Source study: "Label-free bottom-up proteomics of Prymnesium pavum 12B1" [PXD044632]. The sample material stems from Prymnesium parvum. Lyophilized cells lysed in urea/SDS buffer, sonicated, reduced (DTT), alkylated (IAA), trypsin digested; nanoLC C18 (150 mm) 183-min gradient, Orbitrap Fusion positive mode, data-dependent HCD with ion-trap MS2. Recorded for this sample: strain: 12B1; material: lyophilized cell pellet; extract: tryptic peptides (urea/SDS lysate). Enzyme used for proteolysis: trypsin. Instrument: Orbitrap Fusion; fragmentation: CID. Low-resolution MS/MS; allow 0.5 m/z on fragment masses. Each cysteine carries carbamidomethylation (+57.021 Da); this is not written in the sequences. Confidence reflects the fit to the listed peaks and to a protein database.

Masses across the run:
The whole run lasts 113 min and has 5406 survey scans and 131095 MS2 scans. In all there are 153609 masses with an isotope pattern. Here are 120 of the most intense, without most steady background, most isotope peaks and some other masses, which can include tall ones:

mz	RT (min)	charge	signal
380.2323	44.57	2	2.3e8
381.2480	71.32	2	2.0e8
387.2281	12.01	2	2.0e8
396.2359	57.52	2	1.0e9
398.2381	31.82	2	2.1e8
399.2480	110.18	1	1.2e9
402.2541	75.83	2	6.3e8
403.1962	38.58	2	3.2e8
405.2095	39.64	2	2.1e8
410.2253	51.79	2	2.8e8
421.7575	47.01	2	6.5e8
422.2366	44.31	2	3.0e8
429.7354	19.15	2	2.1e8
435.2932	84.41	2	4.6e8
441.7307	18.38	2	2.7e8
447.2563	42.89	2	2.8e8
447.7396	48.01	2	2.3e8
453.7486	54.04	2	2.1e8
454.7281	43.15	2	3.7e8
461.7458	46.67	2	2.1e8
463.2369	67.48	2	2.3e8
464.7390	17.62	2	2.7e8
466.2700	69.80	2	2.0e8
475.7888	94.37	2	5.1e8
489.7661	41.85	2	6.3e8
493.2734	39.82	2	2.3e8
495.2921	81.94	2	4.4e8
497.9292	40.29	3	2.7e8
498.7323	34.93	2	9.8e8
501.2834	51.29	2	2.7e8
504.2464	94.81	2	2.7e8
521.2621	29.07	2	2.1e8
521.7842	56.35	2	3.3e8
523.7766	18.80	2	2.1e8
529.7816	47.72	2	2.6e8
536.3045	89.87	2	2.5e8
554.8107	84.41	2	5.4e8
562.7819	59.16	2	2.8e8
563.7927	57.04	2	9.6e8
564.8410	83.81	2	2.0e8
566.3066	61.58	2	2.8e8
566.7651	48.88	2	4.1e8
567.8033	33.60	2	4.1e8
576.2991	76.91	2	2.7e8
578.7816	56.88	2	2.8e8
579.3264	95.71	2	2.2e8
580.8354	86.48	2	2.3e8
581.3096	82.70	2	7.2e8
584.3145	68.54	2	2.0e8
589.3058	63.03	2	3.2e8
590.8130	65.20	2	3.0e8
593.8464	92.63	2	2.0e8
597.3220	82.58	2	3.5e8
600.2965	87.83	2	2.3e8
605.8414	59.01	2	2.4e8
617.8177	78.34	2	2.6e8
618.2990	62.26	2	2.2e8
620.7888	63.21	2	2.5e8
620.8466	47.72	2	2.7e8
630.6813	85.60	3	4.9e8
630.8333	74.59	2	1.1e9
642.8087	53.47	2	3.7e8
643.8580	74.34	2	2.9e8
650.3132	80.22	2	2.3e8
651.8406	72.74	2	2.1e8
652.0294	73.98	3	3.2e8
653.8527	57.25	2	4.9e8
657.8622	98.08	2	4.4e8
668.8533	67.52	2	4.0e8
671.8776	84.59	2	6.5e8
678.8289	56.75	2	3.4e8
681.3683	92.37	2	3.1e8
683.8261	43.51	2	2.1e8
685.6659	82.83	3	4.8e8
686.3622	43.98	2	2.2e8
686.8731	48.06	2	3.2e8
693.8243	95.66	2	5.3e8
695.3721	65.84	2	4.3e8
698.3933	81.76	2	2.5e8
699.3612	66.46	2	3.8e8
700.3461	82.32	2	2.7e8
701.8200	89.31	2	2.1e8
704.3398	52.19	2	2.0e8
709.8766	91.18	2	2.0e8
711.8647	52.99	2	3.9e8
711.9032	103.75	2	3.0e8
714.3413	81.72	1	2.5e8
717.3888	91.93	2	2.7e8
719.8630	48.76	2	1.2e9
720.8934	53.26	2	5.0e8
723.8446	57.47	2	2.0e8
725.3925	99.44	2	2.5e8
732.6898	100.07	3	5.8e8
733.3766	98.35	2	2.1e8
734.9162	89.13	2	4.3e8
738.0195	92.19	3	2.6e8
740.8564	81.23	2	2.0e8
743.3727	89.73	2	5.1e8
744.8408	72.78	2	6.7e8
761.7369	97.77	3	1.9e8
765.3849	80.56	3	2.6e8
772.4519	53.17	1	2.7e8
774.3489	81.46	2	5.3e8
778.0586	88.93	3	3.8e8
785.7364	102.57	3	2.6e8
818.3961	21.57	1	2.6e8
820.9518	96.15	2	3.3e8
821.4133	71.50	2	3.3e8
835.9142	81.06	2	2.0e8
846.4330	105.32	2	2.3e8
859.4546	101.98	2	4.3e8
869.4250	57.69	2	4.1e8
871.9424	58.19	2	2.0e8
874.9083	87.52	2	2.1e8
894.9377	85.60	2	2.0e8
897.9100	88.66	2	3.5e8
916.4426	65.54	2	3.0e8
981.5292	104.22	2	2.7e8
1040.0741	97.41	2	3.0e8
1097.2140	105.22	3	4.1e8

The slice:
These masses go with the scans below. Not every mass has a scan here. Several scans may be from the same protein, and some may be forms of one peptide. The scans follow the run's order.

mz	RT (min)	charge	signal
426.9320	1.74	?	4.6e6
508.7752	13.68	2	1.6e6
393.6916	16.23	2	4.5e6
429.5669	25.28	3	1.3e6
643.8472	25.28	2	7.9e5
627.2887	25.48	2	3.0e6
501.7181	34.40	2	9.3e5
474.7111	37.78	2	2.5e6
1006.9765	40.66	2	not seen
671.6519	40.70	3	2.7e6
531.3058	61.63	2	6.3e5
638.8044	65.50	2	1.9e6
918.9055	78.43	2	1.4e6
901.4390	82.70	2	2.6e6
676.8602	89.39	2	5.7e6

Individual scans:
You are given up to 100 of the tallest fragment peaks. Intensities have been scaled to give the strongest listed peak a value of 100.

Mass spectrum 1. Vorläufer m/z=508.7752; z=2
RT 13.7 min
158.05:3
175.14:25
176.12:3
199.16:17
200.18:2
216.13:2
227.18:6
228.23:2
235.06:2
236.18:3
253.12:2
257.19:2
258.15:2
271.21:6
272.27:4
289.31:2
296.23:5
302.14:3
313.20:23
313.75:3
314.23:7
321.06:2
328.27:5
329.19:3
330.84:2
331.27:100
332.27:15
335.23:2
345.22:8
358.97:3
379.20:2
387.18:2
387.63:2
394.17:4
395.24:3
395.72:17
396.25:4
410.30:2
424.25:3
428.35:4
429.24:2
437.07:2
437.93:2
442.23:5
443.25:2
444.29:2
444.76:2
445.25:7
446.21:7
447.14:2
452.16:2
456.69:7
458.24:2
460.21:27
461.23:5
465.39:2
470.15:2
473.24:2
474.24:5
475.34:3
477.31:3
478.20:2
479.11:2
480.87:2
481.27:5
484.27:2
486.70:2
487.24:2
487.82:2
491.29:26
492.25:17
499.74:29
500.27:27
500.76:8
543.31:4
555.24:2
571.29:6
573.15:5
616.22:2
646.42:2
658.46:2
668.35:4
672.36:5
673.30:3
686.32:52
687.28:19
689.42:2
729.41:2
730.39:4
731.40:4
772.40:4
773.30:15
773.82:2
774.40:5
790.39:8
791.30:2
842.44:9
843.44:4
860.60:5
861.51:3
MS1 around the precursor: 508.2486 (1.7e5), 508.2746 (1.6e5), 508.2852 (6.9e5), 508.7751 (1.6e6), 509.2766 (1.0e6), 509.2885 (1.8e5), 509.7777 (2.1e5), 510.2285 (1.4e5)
Peak labels:
- y1-NH3+, 158.05
- y1+, 175.14
- a2+, 199.16
- b2+, 227.18
- y2-H2O+, 313.20
- b3+, 328.27
- y2+, 331.27
- y7++, 395.72
- b5-H2O+, 424.25
- b5+, 442.23
- b5+ M+1, 443.25
- y3+, 446.21
- y3+ M+1, 447.14
- p-H2O++, 499.74
- b6+, 571.29
- b7-H2O+, 668.35
- b7+, 686.32
- b7+ M+1, 687.28
- y6+, 689.42
- y7-H2O+, 772.40
- y7-NH3+, 773.30
- y7+, 790.39
- y7+ M+1, 791.30
- b8+, 842.44
- b8+ M+1, 843.44
Candidates:
* LITGGEDRR (confidence 0.99)
Protein: Mitochondrial carrier protein (AB1Y20_020160, A0AB34JWA7)

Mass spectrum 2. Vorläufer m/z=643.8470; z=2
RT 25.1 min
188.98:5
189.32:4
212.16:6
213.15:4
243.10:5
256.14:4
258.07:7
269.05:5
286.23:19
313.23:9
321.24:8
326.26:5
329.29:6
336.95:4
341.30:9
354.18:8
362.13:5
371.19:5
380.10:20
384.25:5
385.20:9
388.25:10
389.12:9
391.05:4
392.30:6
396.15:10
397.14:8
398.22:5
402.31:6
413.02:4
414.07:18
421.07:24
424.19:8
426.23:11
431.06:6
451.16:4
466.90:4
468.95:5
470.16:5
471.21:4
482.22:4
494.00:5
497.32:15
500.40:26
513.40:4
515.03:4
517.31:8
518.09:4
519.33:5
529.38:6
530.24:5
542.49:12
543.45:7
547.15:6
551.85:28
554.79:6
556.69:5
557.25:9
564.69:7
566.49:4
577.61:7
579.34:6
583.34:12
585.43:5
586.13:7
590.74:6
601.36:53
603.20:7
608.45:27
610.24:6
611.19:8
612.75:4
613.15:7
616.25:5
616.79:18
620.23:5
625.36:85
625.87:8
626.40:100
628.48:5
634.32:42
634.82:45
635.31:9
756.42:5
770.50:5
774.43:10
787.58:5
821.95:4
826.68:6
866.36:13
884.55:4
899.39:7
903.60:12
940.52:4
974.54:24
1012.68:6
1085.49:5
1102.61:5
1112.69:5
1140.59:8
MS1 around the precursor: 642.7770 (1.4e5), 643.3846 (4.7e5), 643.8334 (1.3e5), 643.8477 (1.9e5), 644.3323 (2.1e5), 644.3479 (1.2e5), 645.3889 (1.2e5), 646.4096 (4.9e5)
Peak labels:
- b3+, 313.23
- b6++, 321.24
- y3-NH3+, 371.19
- b4+, 384.25
- y3+, 388.25
- y4-NH3+, 500.40
- b5+, 513.40
- y4+, 517.31
- y9++, 551.85
- y10++, 608.45
- p-H2O++, 634.82
- y6-H2O+, 756.42
- b7+, 770.50
- y6+, 774.43
- b8+, 899.39
- y7+, 903.60
- y8+, 974.54
- b9+, 1012.68
- y9+, 1102.61
- b10+, 1140.59
Candidates:
* ALQAEKEELQK (confidence 0.99)
Protein: Endoplasmic reticulum transmembrane protein (AB1Y20_020996, A0AB34JIE7)

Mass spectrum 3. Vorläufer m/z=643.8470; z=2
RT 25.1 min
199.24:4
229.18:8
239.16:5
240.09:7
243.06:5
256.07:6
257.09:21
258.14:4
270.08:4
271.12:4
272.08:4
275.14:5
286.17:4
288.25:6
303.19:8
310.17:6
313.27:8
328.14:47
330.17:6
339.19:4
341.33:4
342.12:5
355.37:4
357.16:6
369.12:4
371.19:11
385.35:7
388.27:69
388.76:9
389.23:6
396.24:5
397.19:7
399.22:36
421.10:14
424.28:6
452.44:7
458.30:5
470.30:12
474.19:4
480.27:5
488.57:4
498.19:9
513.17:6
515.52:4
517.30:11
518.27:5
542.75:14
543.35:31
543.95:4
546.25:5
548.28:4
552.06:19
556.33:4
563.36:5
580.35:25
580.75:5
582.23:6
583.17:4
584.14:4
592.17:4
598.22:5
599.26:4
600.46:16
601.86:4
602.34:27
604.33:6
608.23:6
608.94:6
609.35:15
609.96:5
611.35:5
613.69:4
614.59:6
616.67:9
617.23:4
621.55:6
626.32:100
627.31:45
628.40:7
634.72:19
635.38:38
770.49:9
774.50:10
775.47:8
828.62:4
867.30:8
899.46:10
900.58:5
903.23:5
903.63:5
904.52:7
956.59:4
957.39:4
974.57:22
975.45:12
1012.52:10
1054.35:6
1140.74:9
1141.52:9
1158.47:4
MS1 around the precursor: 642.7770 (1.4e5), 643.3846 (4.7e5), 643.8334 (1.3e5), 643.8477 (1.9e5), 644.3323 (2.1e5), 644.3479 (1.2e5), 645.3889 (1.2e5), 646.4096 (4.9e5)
The same precursor as scan 2 and at about the same time. The peaks in common include that scan's b8+, b9+, b10+, y3+, y4+, y6+, y8+ and y9++.
Peak labels:
- y2-H2O+, 257.09
- y2+, 275.14
- b3+, 313.27
- y3-NH3+, 371.19
- y3+, 388.27
- y4+, 517.30
- y9++, 552.06
- p-H2O++, 634.72
- b7+, 770.49
- y6+, 774.50
- b8+, 899.46
- b8+ M+1, 900.58
- y8-H2O+, 956.59
- y8+, 974.57
- y8+ M+1, 975.45
- b9+, 1012.52
- b10+, 1140.74
Candidates:
* ALQAEKEELQK (confidence 0.99)
Protein: Endoplasmic reticulum transmembrane protein (AB1Y20_020996, A0AB34JIE7)

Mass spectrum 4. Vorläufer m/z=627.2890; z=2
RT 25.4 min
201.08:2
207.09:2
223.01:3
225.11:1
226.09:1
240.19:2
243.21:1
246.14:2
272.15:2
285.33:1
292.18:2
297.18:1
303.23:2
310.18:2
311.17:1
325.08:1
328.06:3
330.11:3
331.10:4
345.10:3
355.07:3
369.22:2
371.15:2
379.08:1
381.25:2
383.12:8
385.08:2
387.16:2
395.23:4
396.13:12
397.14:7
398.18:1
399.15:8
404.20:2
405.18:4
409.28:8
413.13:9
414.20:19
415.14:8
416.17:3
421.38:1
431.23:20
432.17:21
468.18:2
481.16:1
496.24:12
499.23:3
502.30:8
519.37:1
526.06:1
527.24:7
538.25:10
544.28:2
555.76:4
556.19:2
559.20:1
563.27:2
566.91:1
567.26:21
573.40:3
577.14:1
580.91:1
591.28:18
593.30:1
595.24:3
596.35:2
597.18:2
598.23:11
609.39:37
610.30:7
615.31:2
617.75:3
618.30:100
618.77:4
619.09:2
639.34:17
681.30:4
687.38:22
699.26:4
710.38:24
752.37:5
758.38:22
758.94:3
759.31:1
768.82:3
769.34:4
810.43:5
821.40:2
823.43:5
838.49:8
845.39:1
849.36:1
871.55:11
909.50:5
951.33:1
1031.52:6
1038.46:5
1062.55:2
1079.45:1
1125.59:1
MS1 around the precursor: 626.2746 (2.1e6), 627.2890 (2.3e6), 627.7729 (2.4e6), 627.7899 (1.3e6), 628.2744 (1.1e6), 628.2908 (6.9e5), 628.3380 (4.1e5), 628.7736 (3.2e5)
Peak labels:
- b3-NH3+, 328.06
- b3+, 345.10
- b4-NH3+, 399.15
- y3+, 409.28
- b4+, 416.17
- b5-NH3+, 527.24
- y4+, 538.25
- b5+, 544.28
- b6-NH3+, 598.23
- p-H2O++, 618.30
- y5+, 639.34
- b7-NH3+, 699.26
- y6+, 710.38
- y7-NH3+, 821.40
- y7+, 838.49
- y8+, 909.50
- y9+, 1038.46
Candidates:
* QSEAQATEYAR (confidence 0.99)
Protein: Endoplasmic reticulum transmembrane protein (AB1Y20_020996, A0AB34JIE7)

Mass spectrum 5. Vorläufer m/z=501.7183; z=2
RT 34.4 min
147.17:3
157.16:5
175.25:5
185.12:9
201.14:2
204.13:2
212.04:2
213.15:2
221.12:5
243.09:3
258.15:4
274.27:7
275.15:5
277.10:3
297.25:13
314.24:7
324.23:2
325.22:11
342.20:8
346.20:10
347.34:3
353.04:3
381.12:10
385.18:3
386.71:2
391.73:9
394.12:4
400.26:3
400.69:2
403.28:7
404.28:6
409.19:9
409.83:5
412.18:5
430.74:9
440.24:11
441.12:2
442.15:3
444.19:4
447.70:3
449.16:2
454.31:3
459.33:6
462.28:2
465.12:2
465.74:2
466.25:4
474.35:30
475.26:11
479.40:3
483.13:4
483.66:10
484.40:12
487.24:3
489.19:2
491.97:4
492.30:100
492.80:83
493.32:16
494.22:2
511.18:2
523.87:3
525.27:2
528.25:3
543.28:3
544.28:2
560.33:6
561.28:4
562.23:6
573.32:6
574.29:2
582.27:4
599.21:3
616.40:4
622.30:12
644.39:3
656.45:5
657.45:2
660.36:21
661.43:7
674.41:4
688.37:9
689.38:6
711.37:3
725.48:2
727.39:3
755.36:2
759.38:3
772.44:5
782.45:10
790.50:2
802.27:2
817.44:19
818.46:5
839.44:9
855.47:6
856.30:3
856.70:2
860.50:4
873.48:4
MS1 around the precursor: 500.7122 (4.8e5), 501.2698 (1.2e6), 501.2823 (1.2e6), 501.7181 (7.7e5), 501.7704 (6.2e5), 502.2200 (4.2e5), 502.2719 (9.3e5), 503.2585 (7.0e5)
Peak labels:
- y1+, 147.17
- b2+, 221.12
- y2-H2O+, 258.15
- b3+, 381.12
- y7++, 391.73
- y5+, 475.26
- p-H2O++, 492.30
- b4+, 528.25
- b5+, 599.21
- y6+, 622.30
- b7+, 727.39
- y7+, 782.45
- y8+, 839.44
Candidates:
* YGCFAGAEK (confidence 0.99)
Protein: Thioredoxin domain-containing protein (AB1Y20_020580, A0AB34JYF8)

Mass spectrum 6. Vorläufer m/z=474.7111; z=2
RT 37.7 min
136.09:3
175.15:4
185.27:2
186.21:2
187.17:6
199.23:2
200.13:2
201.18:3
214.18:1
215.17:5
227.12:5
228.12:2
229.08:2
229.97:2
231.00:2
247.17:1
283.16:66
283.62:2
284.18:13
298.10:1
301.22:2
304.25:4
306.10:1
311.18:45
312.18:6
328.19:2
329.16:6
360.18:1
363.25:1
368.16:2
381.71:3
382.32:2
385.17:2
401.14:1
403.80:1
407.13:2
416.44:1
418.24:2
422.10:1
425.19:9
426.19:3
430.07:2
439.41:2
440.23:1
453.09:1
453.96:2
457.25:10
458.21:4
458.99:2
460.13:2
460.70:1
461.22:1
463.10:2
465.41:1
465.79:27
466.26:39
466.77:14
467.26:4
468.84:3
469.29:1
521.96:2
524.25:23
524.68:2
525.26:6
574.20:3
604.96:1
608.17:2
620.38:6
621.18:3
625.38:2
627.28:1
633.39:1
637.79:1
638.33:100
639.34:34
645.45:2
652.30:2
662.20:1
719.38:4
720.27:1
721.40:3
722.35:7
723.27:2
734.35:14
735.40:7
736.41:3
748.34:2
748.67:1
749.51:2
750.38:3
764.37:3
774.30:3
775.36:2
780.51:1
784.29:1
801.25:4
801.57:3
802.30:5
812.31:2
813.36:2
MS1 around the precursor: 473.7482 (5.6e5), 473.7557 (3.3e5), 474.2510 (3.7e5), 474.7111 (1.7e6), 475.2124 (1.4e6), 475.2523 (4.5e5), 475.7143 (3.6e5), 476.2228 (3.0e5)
Peak labels:
- Y immonium, 136.09
- y1+, 175.15
- a2+, 283.16
- y2+, 304.25
- b2+, 311.18
- b3+, 425.19
- b3+ M+1, 426.19
- p-H2O++, 465.79
- y3+, 467.26
- y4+, 524.25
- y5-H2O+, 620.38
- y5+, 638.33
- y5+ M+1, 639.34
- b6+, 774.30
- b6+ M+1, 775.36
Candidates:
* FYNGYER (confidence 0.99)
Protein: Peptidyl-prolyl cis-trans isomerase (AB1Y20_011971, A0AB34IMU9)

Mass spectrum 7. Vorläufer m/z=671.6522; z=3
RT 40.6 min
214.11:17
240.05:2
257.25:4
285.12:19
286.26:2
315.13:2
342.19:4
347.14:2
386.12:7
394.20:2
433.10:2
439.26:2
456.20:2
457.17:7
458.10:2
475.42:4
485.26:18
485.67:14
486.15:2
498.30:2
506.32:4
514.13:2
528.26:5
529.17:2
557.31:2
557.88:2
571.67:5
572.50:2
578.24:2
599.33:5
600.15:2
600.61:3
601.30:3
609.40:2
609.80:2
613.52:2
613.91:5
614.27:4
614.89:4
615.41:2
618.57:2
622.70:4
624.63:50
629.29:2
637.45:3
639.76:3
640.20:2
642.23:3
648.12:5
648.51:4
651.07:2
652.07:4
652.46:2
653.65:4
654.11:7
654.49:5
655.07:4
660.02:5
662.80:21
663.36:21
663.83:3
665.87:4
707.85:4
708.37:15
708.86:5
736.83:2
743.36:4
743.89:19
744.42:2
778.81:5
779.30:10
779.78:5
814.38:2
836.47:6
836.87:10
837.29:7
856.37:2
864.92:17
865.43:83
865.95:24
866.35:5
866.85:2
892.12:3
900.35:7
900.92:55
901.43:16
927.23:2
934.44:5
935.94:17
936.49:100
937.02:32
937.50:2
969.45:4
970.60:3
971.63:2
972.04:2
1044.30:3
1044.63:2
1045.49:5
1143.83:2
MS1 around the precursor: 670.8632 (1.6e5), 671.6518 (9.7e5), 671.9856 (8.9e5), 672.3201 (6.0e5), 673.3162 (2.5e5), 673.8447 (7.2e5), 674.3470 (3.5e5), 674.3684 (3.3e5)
Peak labels:
- b3+, 214.11
- b4+, 285.12
- b5+, 342.19
- b6+, 457.17
- b6+ M+1, 458.10
- y8++, 485.26
- b8+, 599.33
- b8+ M+1, 600.15
- y19+++, 624.63
- y12-H2O++, 663.36
- y13++, 707.85
- y14++, 743.36
- y15++, 779.30
- y16++, 836.87
- y17++, 864.92
- y18++, 900.92
- y19++, 935.94
- y8+, 969.45
- y8+ M+1, 970.60
- b13+, 1044.30
Candidates:
* AAAAGDAAASDATPPDDEIKR (confidence 0.99)
Protein: Endoplasmic reticulum transmembrane protein (AB1Y20_020996, A0AB34JIE7)

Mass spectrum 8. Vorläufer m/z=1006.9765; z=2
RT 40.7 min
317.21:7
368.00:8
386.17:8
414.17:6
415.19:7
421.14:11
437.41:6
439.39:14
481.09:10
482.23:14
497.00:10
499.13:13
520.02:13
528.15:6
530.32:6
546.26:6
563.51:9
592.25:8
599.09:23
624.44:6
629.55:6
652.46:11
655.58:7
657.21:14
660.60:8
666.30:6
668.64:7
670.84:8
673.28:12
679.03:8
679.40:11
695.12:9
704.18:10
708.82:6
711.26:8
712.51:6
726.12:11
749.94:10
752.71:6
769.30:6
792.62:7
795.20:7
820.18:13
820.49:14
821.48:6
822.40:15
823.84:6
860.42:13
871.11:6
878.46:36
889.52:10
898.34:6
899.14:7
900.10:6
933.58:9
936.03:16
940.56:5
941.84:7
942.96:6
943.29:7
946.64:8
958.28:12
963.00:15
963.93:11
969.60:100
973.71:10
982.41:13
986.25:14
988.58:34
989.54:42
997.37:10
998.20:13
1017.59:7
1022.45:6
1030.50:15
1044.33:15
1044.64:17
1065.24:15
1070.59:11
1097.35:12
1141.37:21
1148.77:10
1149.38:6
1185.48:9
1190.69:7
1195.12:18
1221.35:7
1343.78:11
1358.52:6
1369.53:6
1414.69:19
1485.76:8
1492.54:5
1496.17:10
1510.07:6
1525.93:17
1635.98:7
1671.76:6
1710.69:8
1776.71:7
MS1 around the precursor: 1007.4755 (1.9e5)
The same neutral mass as scan 7, at another charge and at about the same time. The peaks in common include scan 7's b8+, b13+, y8+ and y19++.
Peak labels:
- b8+, 599.09
- y19++, 936.03
- b12+, 943.29
- y8+, 969.60
- p-H2O++, 998.20
- b13+, 1044.33
- y9+, 1070.59
- y10+ or b14+, 1141.37
- y13+, 1414.69
- y14+, 1485.76
- y16+, 1671.76
Candidates:
* AAAAGDAAASDATPPDDEIKR (confidence 0.99)
Protein: Endoplasmic reticulum transmembrane protein (AB1Y20_020996, A0AB34JIE7)

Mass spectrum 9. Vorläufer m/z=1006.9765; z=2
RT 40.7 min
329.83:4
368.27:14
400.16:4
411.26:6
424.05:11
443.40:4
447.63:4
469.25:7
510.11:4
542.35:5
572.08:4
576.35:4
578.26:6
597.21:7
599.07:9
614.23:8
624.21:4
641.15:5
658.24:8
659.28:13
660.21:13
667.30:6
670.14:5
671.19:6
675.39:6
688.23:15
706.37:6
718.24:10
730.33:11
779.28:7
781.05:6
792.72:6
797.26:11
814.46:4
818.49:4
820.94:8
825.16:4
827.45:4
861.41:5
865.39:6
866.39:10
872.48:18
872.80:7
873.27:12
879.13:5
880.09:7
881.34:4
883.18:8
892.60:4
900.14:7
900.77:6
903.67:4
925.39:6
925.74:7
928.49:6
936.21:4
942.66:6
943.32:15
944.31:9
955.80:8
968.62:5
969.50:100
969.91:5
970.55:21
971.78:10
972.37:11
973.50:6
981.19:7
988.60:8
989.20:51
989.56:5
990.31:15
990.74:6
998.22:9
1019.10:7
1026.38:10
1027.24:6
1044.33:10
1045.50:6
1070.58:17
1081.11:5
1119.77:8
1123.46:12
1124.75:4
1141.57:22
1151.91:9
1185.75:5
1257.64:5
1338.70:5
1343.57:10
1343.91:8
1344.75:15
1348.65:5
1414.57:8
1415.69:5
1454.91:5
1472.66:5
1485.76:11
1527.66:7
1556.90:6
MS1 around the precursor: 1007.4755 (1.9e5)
Same precursor as scan 8 and at about the same time. Shared peaks include scan 8's b8+, b12+, b13+, y8+, y9+, y13+ and y14+.
Peak labels:
- b7-H2O+, 510.11
- b8+, 599.07
- y5+, 660.21
- y7+, 872.48
- b12-H2O+, 925.39
- b12+, 943.32
- b12+ M+1, 944.31
- y8+, 969.50
- p-H2O++, 998.22
- b13-H2O+, 1026.38
- b13-H2O+ M+1, 1027.24
- b13+, 1044.33
- b13+ M+1, 1045.50
- y9+, 1070.58
- b14-H2O+, 1123.46
- y10+ or b14+, 1141.57
- y12+, 1343.57
- y13+, 1414.57
- y13+ M+1, 1415.69
- y14+, 1485.76
- y15+, 1556.90
Candidates:
* AAAAGDAAASDATPPDDEIKR (confidence 0.99)
Protein: Endoplasmic reticulum transmembrane protein (AB1Y20_020996, A0AB34JIE7)

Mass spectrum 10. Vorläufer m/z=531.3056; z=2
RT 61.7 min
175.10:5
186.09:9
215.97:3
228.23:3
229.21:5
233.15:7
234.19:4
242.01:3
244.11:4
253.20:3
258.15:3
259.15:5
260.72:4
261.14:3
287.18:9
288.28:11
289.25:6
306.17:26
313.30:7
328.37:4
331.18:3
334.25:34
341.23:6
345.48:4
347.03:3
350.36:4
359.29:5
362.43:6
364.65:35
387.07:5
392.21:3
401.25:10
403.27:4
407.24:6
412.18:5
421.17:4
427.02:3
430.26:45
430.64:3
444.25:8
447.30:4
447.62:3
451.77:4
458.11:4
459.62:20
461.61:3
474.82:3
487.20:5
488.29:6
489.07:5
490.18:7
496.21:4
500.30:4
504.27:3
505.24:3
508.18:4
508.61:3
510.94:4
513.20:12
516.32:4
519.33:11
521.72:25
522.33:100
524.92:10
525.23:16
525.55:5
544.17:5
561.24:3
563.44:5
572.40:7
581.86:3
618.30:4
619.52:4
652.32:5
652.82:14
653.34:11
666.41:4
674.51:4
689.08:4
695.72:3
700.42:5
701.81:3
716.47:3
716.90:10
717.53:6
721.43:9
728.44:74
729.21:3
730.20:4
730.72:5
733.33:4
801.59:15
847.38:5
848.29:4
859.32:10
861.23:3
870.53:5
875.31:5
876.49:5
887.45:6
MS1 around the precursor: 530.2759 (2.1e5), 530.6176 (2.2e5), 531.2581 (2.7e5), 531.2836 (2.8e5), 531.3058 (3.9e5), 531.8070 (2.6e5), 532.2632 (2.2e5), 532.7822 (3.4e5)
Peak labels:
- y1+, 175.10
- b2+, 261.14
- y2+, 288.28
- a3+, 334.25
- y7++, 401.25
- y4+, 444.25
- p-H2O++, 522.33
- y5+, 572.40
- b5+, 618.30
- y6+, 700.42
- y7+, 801.59
- b8-NH3+, 870.53
- b8+, 887.45
Candidates:
* LFTQQGVLR (confidence 0.99)
Protein: Armadillo repeat-containing protein 8 (AB1Y20_010339, A0AB34K3P4)

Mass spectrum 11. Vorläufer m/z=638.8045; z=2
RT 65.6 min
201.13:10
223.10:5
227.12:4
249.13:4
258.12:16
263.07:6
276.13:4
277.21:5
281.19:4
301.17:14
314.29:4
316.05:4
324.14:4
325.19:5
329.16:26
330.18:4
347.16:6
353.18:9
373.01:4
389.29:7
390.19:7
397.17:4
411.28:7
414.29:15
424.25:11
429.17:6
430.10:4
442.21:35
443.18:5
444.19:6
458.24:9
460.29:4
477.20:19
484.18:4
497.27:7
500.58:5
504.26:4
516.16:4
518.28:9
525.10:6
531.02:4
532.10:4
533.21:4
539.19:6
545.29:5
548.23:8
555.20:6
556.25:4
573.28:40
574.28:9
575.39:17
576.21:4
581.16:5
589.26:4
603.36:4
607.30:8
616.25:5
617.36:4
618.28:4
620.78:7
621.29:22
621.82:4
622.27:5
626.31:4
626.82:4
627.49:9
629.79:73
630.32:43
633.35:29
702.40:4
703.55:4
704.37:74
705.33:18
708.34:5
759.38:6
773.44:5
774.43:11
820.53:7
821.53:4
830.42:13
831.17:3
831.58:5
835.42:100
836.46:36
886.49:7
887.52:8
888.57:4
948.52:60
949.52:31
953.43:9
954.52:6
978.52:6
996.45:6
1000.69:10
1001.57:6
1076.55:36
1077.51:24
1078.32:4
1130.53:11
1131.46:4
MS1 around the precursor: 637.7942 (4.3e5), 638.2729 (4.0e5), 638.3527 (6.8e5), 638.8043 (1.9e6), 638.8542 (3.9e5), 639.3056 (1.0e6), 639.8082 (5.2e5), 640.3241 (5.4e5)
Peak labels:
- b2+, 201.13
- b3+, 258.12
- y2+, 276.13
- a4+, 301.17
- b4+, 329.16
- y3+, 389.29
- a5+, 414.29
- b5-H2O+, 424.25
- b5+, 442.21
- b5+ M+1, 443.18
- y4+, 518.28
- a6+, 545.29
- b6-H2O+, 555.20
- b6+, 573.28
- b6+ M+1, 574.28
- b7-H2O+, 626.31
- p-H2O++, 629.79
- y5+, 633.35
- y6+, 704.37
- y6+ M+1, 705.33
- b8+, 759.38
- y7+, 835.42
- y7+ M+1, 836.46
- y8+, 948.52
- y8+ M+1, 949.52
- y10+, 1076.55
- y10+ M+1, 1077.51
- b11+, 1130.53
- b11+ M+1, 1131.46
Candidates:
* AEGALMADELEK (confidence 0.99)
Protein: Thioredoxin domain-containing protein (AB1Y20_002209, A0AB34JAL6)

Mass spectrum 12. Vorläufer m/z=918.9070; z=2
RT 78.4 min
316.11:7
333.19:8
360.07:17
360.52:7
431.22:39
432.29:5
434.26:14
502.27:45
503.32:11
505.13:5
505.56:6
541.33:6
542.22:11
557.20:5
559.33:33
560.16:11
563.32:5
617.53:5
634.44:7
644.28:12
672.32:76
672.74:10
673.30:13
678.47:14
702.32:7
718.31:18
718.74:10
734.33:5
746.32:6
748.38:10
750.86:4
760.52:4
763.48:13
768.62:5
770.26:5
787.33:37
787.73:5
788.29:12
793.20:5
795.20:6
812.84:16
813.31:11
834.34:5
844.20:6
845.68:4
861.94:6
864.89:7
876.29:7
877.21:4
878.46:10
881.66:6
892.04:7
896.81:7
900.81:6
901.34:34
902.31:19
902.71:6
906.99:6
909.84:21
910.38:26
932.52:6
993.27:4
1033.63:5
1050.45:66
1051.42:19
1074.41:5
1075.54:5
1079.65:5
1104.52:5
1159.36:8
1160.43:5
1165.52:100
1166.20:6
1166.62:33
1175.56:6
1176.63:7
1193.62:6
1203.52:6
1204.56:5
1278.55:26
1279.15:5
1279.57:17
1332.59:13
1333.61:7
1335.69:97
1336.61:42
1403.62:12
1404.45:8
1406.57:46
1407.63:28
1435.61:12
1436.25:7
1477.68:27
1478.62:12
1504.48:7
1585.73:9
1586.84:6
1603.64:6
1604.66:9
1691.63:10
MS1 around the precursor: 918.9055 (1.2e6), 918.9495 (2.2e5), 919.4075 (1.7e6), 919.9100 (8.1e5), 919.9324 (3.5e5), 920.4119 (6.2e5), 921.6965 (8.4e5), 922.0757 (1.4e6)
Peak labels:
- y3-NH3+, 316.11
- y3+, 333.19
- b3+, 360.07
- b4+, 431.22
- b4+ M+1, 432.29
- y4+, 434.26
- b5+, 502.27
- b5+ M+1, 503.32
- b6-H2O+, 541.33
- b6-NH3+, 542.22
- b6+, 559.33
- b6+ M+1, 560.16
- y6+, 634.44
- a7+, 644.28
- b7+, 672.32
- y7-NH3+, 746.32
- y7+, 763.48
- b8+, 787.33
- y16++, 812.84
- y8+, 878.46
- p-H2O++, 909.84
- y10+, 1050.45
- y10+ M+1, 1051.42
- b11+, 1074.41
- y11+, 1165.52
- a12+, 1175.56
- b12+, 1203.52
- b12+ M+1, 1204.56
- y12+, 1278.55
- b13+, 1332.59
- b13+ M+1, 1333.61
- y13+, 1335.69
- y13+ M+1, 1336.61
- b14+, 1403.62
- b14+ M+1, 1404.45
- y14+, 1406.57
- y14+ M+1, 1407.63
- y15+, 1477.68
- y15+ M+1, 1478.62
- b15+, 1504.48
- b16-H2O+, 1585.73
- b16-H2O+ M+1, 1586.84
- b16+, 1603.64
Candidates:
* DPFAAGLDGDDEEATVSK (confidence 0.99)
Protein: SUI1 domain-containing protein (AB1Y20_005460, A0AB34J6L2)

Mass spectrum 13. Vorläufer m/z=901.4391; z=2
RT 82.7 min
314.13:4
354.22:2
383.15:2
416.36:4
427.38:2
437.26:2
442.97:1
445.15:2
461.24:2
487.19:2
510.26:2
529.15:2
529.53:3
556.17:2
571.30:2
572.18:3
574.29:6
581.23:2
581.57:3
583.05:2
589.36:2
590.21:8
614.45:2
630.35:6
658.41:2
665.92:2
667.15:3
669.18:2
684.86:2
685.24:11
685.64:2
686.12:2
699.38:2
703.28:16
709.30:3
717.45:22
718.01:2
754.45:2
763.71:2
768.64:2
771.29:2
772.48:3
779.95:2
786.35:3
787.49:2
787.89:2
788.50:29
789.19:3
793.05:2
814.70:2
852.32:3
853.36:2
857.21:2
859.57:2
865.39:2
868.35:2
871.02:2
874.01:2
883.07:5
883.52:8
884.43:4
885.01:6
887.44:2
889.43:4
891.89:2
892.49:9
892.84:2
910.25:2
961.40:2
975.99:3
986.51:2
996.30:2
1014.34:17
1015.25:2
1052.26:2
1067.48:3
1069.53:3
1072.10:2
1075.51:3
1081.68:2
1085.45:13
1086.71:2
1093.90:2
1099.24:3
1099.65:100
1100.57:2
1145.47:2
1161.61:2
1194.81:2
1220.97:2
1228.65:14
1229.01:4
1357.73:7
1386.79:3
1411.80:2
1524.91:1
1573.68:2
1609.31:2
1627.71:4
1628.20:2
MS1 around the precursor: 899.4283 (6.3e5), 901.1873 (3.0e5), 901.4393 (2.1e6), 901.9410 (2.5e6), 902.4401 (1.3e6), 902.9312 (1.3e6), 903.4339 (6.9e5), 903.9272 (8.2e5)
Peak labels:
- y3+, 416.36
- b4+, 445.15
- b5-H2O+, 556.17
- b5+, 574.29
- y5+, 630.35
- b6-H2O+, 685.24
- b6+, 703.28
- y6+, 717.45
- a7+, 772.48
- y7+, 788.50
- p-H2O++, 892.49
- a9+, 986.51
- b9+, 1014.34
- b9+ M+1, 1015.25
- b10-H2O+, 1067.48
- b10+, 1085.45
- y10+, 1099.65
- y10+ M+1, 1100.57
- y11+, 1228.65
- y12+, 1357.73
- b13+, 1386.79
- b15+, 1627.71
Candidates:
* IDSEEEPDVASTLQIR (confidence 0.99)
Protein: Thioredoxin domain-containing protein (AB1Y20_002209, A0AB34JAL6)

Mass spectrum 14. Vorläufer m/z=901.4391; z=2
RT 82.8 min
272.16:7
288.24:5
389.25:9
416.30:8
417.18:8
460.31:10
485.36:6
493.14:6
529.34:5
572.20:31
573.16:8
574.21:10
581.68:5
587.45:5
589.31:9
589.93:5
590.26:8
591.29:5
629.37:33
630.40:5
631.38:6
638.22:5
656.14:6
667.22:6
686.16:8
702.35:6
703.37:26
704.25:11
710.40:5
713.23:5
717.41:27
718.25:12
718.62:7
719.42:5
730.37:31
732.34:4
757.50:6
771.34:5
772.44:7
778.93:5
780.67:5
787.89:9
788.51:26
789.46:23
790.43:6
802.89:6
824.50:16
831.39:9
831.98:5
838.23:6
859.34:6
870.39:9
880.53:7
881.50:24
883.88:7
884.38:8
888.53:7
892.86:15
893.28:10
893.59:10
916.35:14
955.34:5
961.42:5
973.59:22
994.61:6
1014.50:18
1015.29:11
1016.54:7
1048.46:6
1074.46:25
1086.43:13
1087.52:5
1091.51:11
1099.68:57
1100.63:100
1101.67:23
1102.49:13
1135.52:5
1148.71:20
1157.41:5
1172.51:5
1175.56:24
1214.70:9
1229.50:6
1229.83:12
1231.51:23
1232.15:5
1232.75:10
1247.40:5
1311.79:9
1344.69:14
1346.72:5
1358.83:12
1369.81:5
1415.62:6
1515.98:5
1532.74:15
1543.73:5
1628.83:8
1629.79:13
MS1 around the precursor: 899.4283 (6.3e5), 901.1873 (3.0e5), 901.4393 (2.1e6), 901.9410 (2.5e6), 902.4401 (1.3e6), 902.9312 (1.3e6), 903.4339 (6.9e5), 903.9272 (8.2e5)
The same precursor as scan 13 and at about the same time. Recurring here: scan 13's b5+, b6+, b9+, y3+, y6+, y7+ and y10+.
Peak labels:
- y3+, 416.30
- a4+, 417.18
- y4+, 529.34
- b5+, 574.21
- b6+, 703.37
- b6+ M+1, 704.25
- y6+, 717.41
- y6+ M+1, 718.25
- a7+, 772.44
- y7+, 788.51
- b9+, 1014.50
- y10+, 1099.68
- b11+, 1172.51
Candidates:
* IDSEEEPDVASTLQIR (confidence 0.99)
Protein: Thioredoxin domain-containing protein (AB1Y20_002209, A0AB34JAL6)

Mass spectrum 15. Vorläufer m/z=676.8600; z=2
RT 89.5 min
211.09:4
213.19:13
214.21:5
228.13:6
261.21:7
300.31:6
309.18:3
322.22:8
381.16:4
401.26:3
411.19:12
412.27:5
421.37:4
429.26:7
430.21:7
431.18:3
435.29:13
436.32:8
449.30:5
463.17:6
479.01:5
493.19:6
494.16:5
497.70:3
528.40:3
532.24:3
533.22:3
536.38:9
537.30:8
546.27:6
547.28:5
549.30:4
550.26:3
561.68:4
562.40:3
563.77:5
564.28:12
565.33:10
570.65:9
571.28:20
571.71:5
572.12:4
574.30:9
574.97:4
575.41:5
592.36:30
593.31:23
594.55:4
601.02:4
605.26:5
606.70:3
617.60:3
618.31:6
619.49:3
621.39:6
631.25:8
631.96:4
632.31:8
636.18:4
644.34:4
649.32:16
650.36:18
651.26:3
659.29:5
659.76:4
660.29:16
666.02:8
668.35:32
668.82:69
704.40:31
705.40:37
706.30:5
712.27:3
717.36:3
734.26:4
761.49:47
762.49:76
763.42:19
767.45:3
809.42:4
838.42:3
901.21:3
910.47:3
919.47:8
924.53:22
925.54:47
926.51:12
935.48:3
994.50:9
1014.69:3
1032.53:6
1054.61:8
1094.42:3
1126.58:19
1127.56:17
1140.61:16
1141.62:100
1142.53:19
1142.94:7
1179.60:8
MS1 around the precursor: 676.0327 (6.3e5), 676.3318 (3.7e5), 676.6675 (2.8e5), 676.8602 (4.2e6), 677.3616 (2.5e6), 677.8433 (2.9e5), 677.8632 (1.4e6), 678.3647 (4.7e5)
Peak labels:
- b2+, 213.19
- b3+, 300.31
- y2+, 322.22
- a4+, 401.26
- b4-H2O+, 411.19
- b4+, 429.26
- y3+, 435.29
- y4+, 536.38
- a5+, 564.28
- y10++, 571.28
- b5-H2O+, 574.30
- b5+, 592.36
- a6+, 621.39
- b6-H2O+, 631.25
- b6+, 649.32
- p-H2O++, 668.35
- p-NH3++, 668.82
- y6+, 704.40
- y7+, 761.49
- y8+, 924.53
- y10+, 1140.61
Candidates:
* IVSEYGPATLFR (confidence 0.99)
Protein: Mitochondrial carrier protein (AB1Y20_020160, A0AB34JWA7)

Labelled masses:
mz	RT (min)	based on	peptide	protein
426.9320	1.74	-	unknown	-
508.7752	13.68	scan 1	LITGGEDRR	Mitochondrial carrier protein (A0AB34JWA7)
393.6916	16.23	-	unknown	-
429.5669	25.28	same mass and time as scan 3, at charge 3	ALQAEKEELQK	Endoplasmic reticulum transmembrane protein (A0AB34JIE7)
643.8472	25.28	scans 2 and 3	ALQAEKEELQK	Endoplasmic reticulum transmembrane protein (A0AB34JIE7)
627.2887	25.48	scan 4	QSEAQATEYAR	Endoplasmic reticulum transmembrane protein (A0AB34JIE7)
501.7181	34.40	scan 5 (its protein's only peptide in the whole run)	YGCFAGAEK	Thioredoxin domain-containing protein (A0AB34JYF8) (rests on one peptide)
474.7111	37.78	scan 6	FYNGYER	Peptidyl-prolyl cis-trans isomerase (A0AB34IMU9)
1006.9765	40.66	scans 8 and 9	AAAAGDAAASDATPPDDEIKR	Endoplasmic reticulum transmembrane protein (A0AB34JIE7)
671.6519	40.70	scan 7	AAAAGDAAASDATPPDDEIKR	Endoplasmic reticulum transmembrane protein (A0AB34JIE7)
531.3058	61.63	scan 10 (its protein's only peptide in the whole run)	LFTQQGVLR	Armadillo repeat-containing protein 8 (A0AB34K3P4) (rests on one peptide)
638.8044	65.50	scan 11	AEGALMADELEK	Thioredoxin domain-containing protein (A0AB34JAL6)
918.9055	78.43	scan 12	DPFAAGLDGDDEEATVSK	SUI1 domain-containing protein (A0AB34J6L2)
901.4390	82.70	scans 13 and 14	IDSEEEPDVASTLQIR	Thioredoxin domain-containing protein (A0AB34JAL6)
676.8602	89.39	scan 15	IVSEYGPATLFR	Mitochondrial carrier protein (A0AB34JWA7)

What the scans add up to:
- Scans 1 and 15: 2 peptides of Mitochondrial carrier protein (AB1Y20_020160, A0AB34JWA7). These scans cover residues 82-90 and 135-146 of its 276 residues.
- Scans 2, 3, 4, 7, 8 and 9: 3 peptides of Endoplasmic reticulum transmembrane protein (AB1Y20_020996, A0AB34JIE7). These scans cover residues 149-159, 163-183 and 208-218 of its 245 residues.
- Scans 11, 13 and 14: 2 peptides of Thioredoxin domain-containing protein (AB1Y20_002209, A0AB34JAL6). These scans cover residues 96-111 and 128-139 of its 161 residues.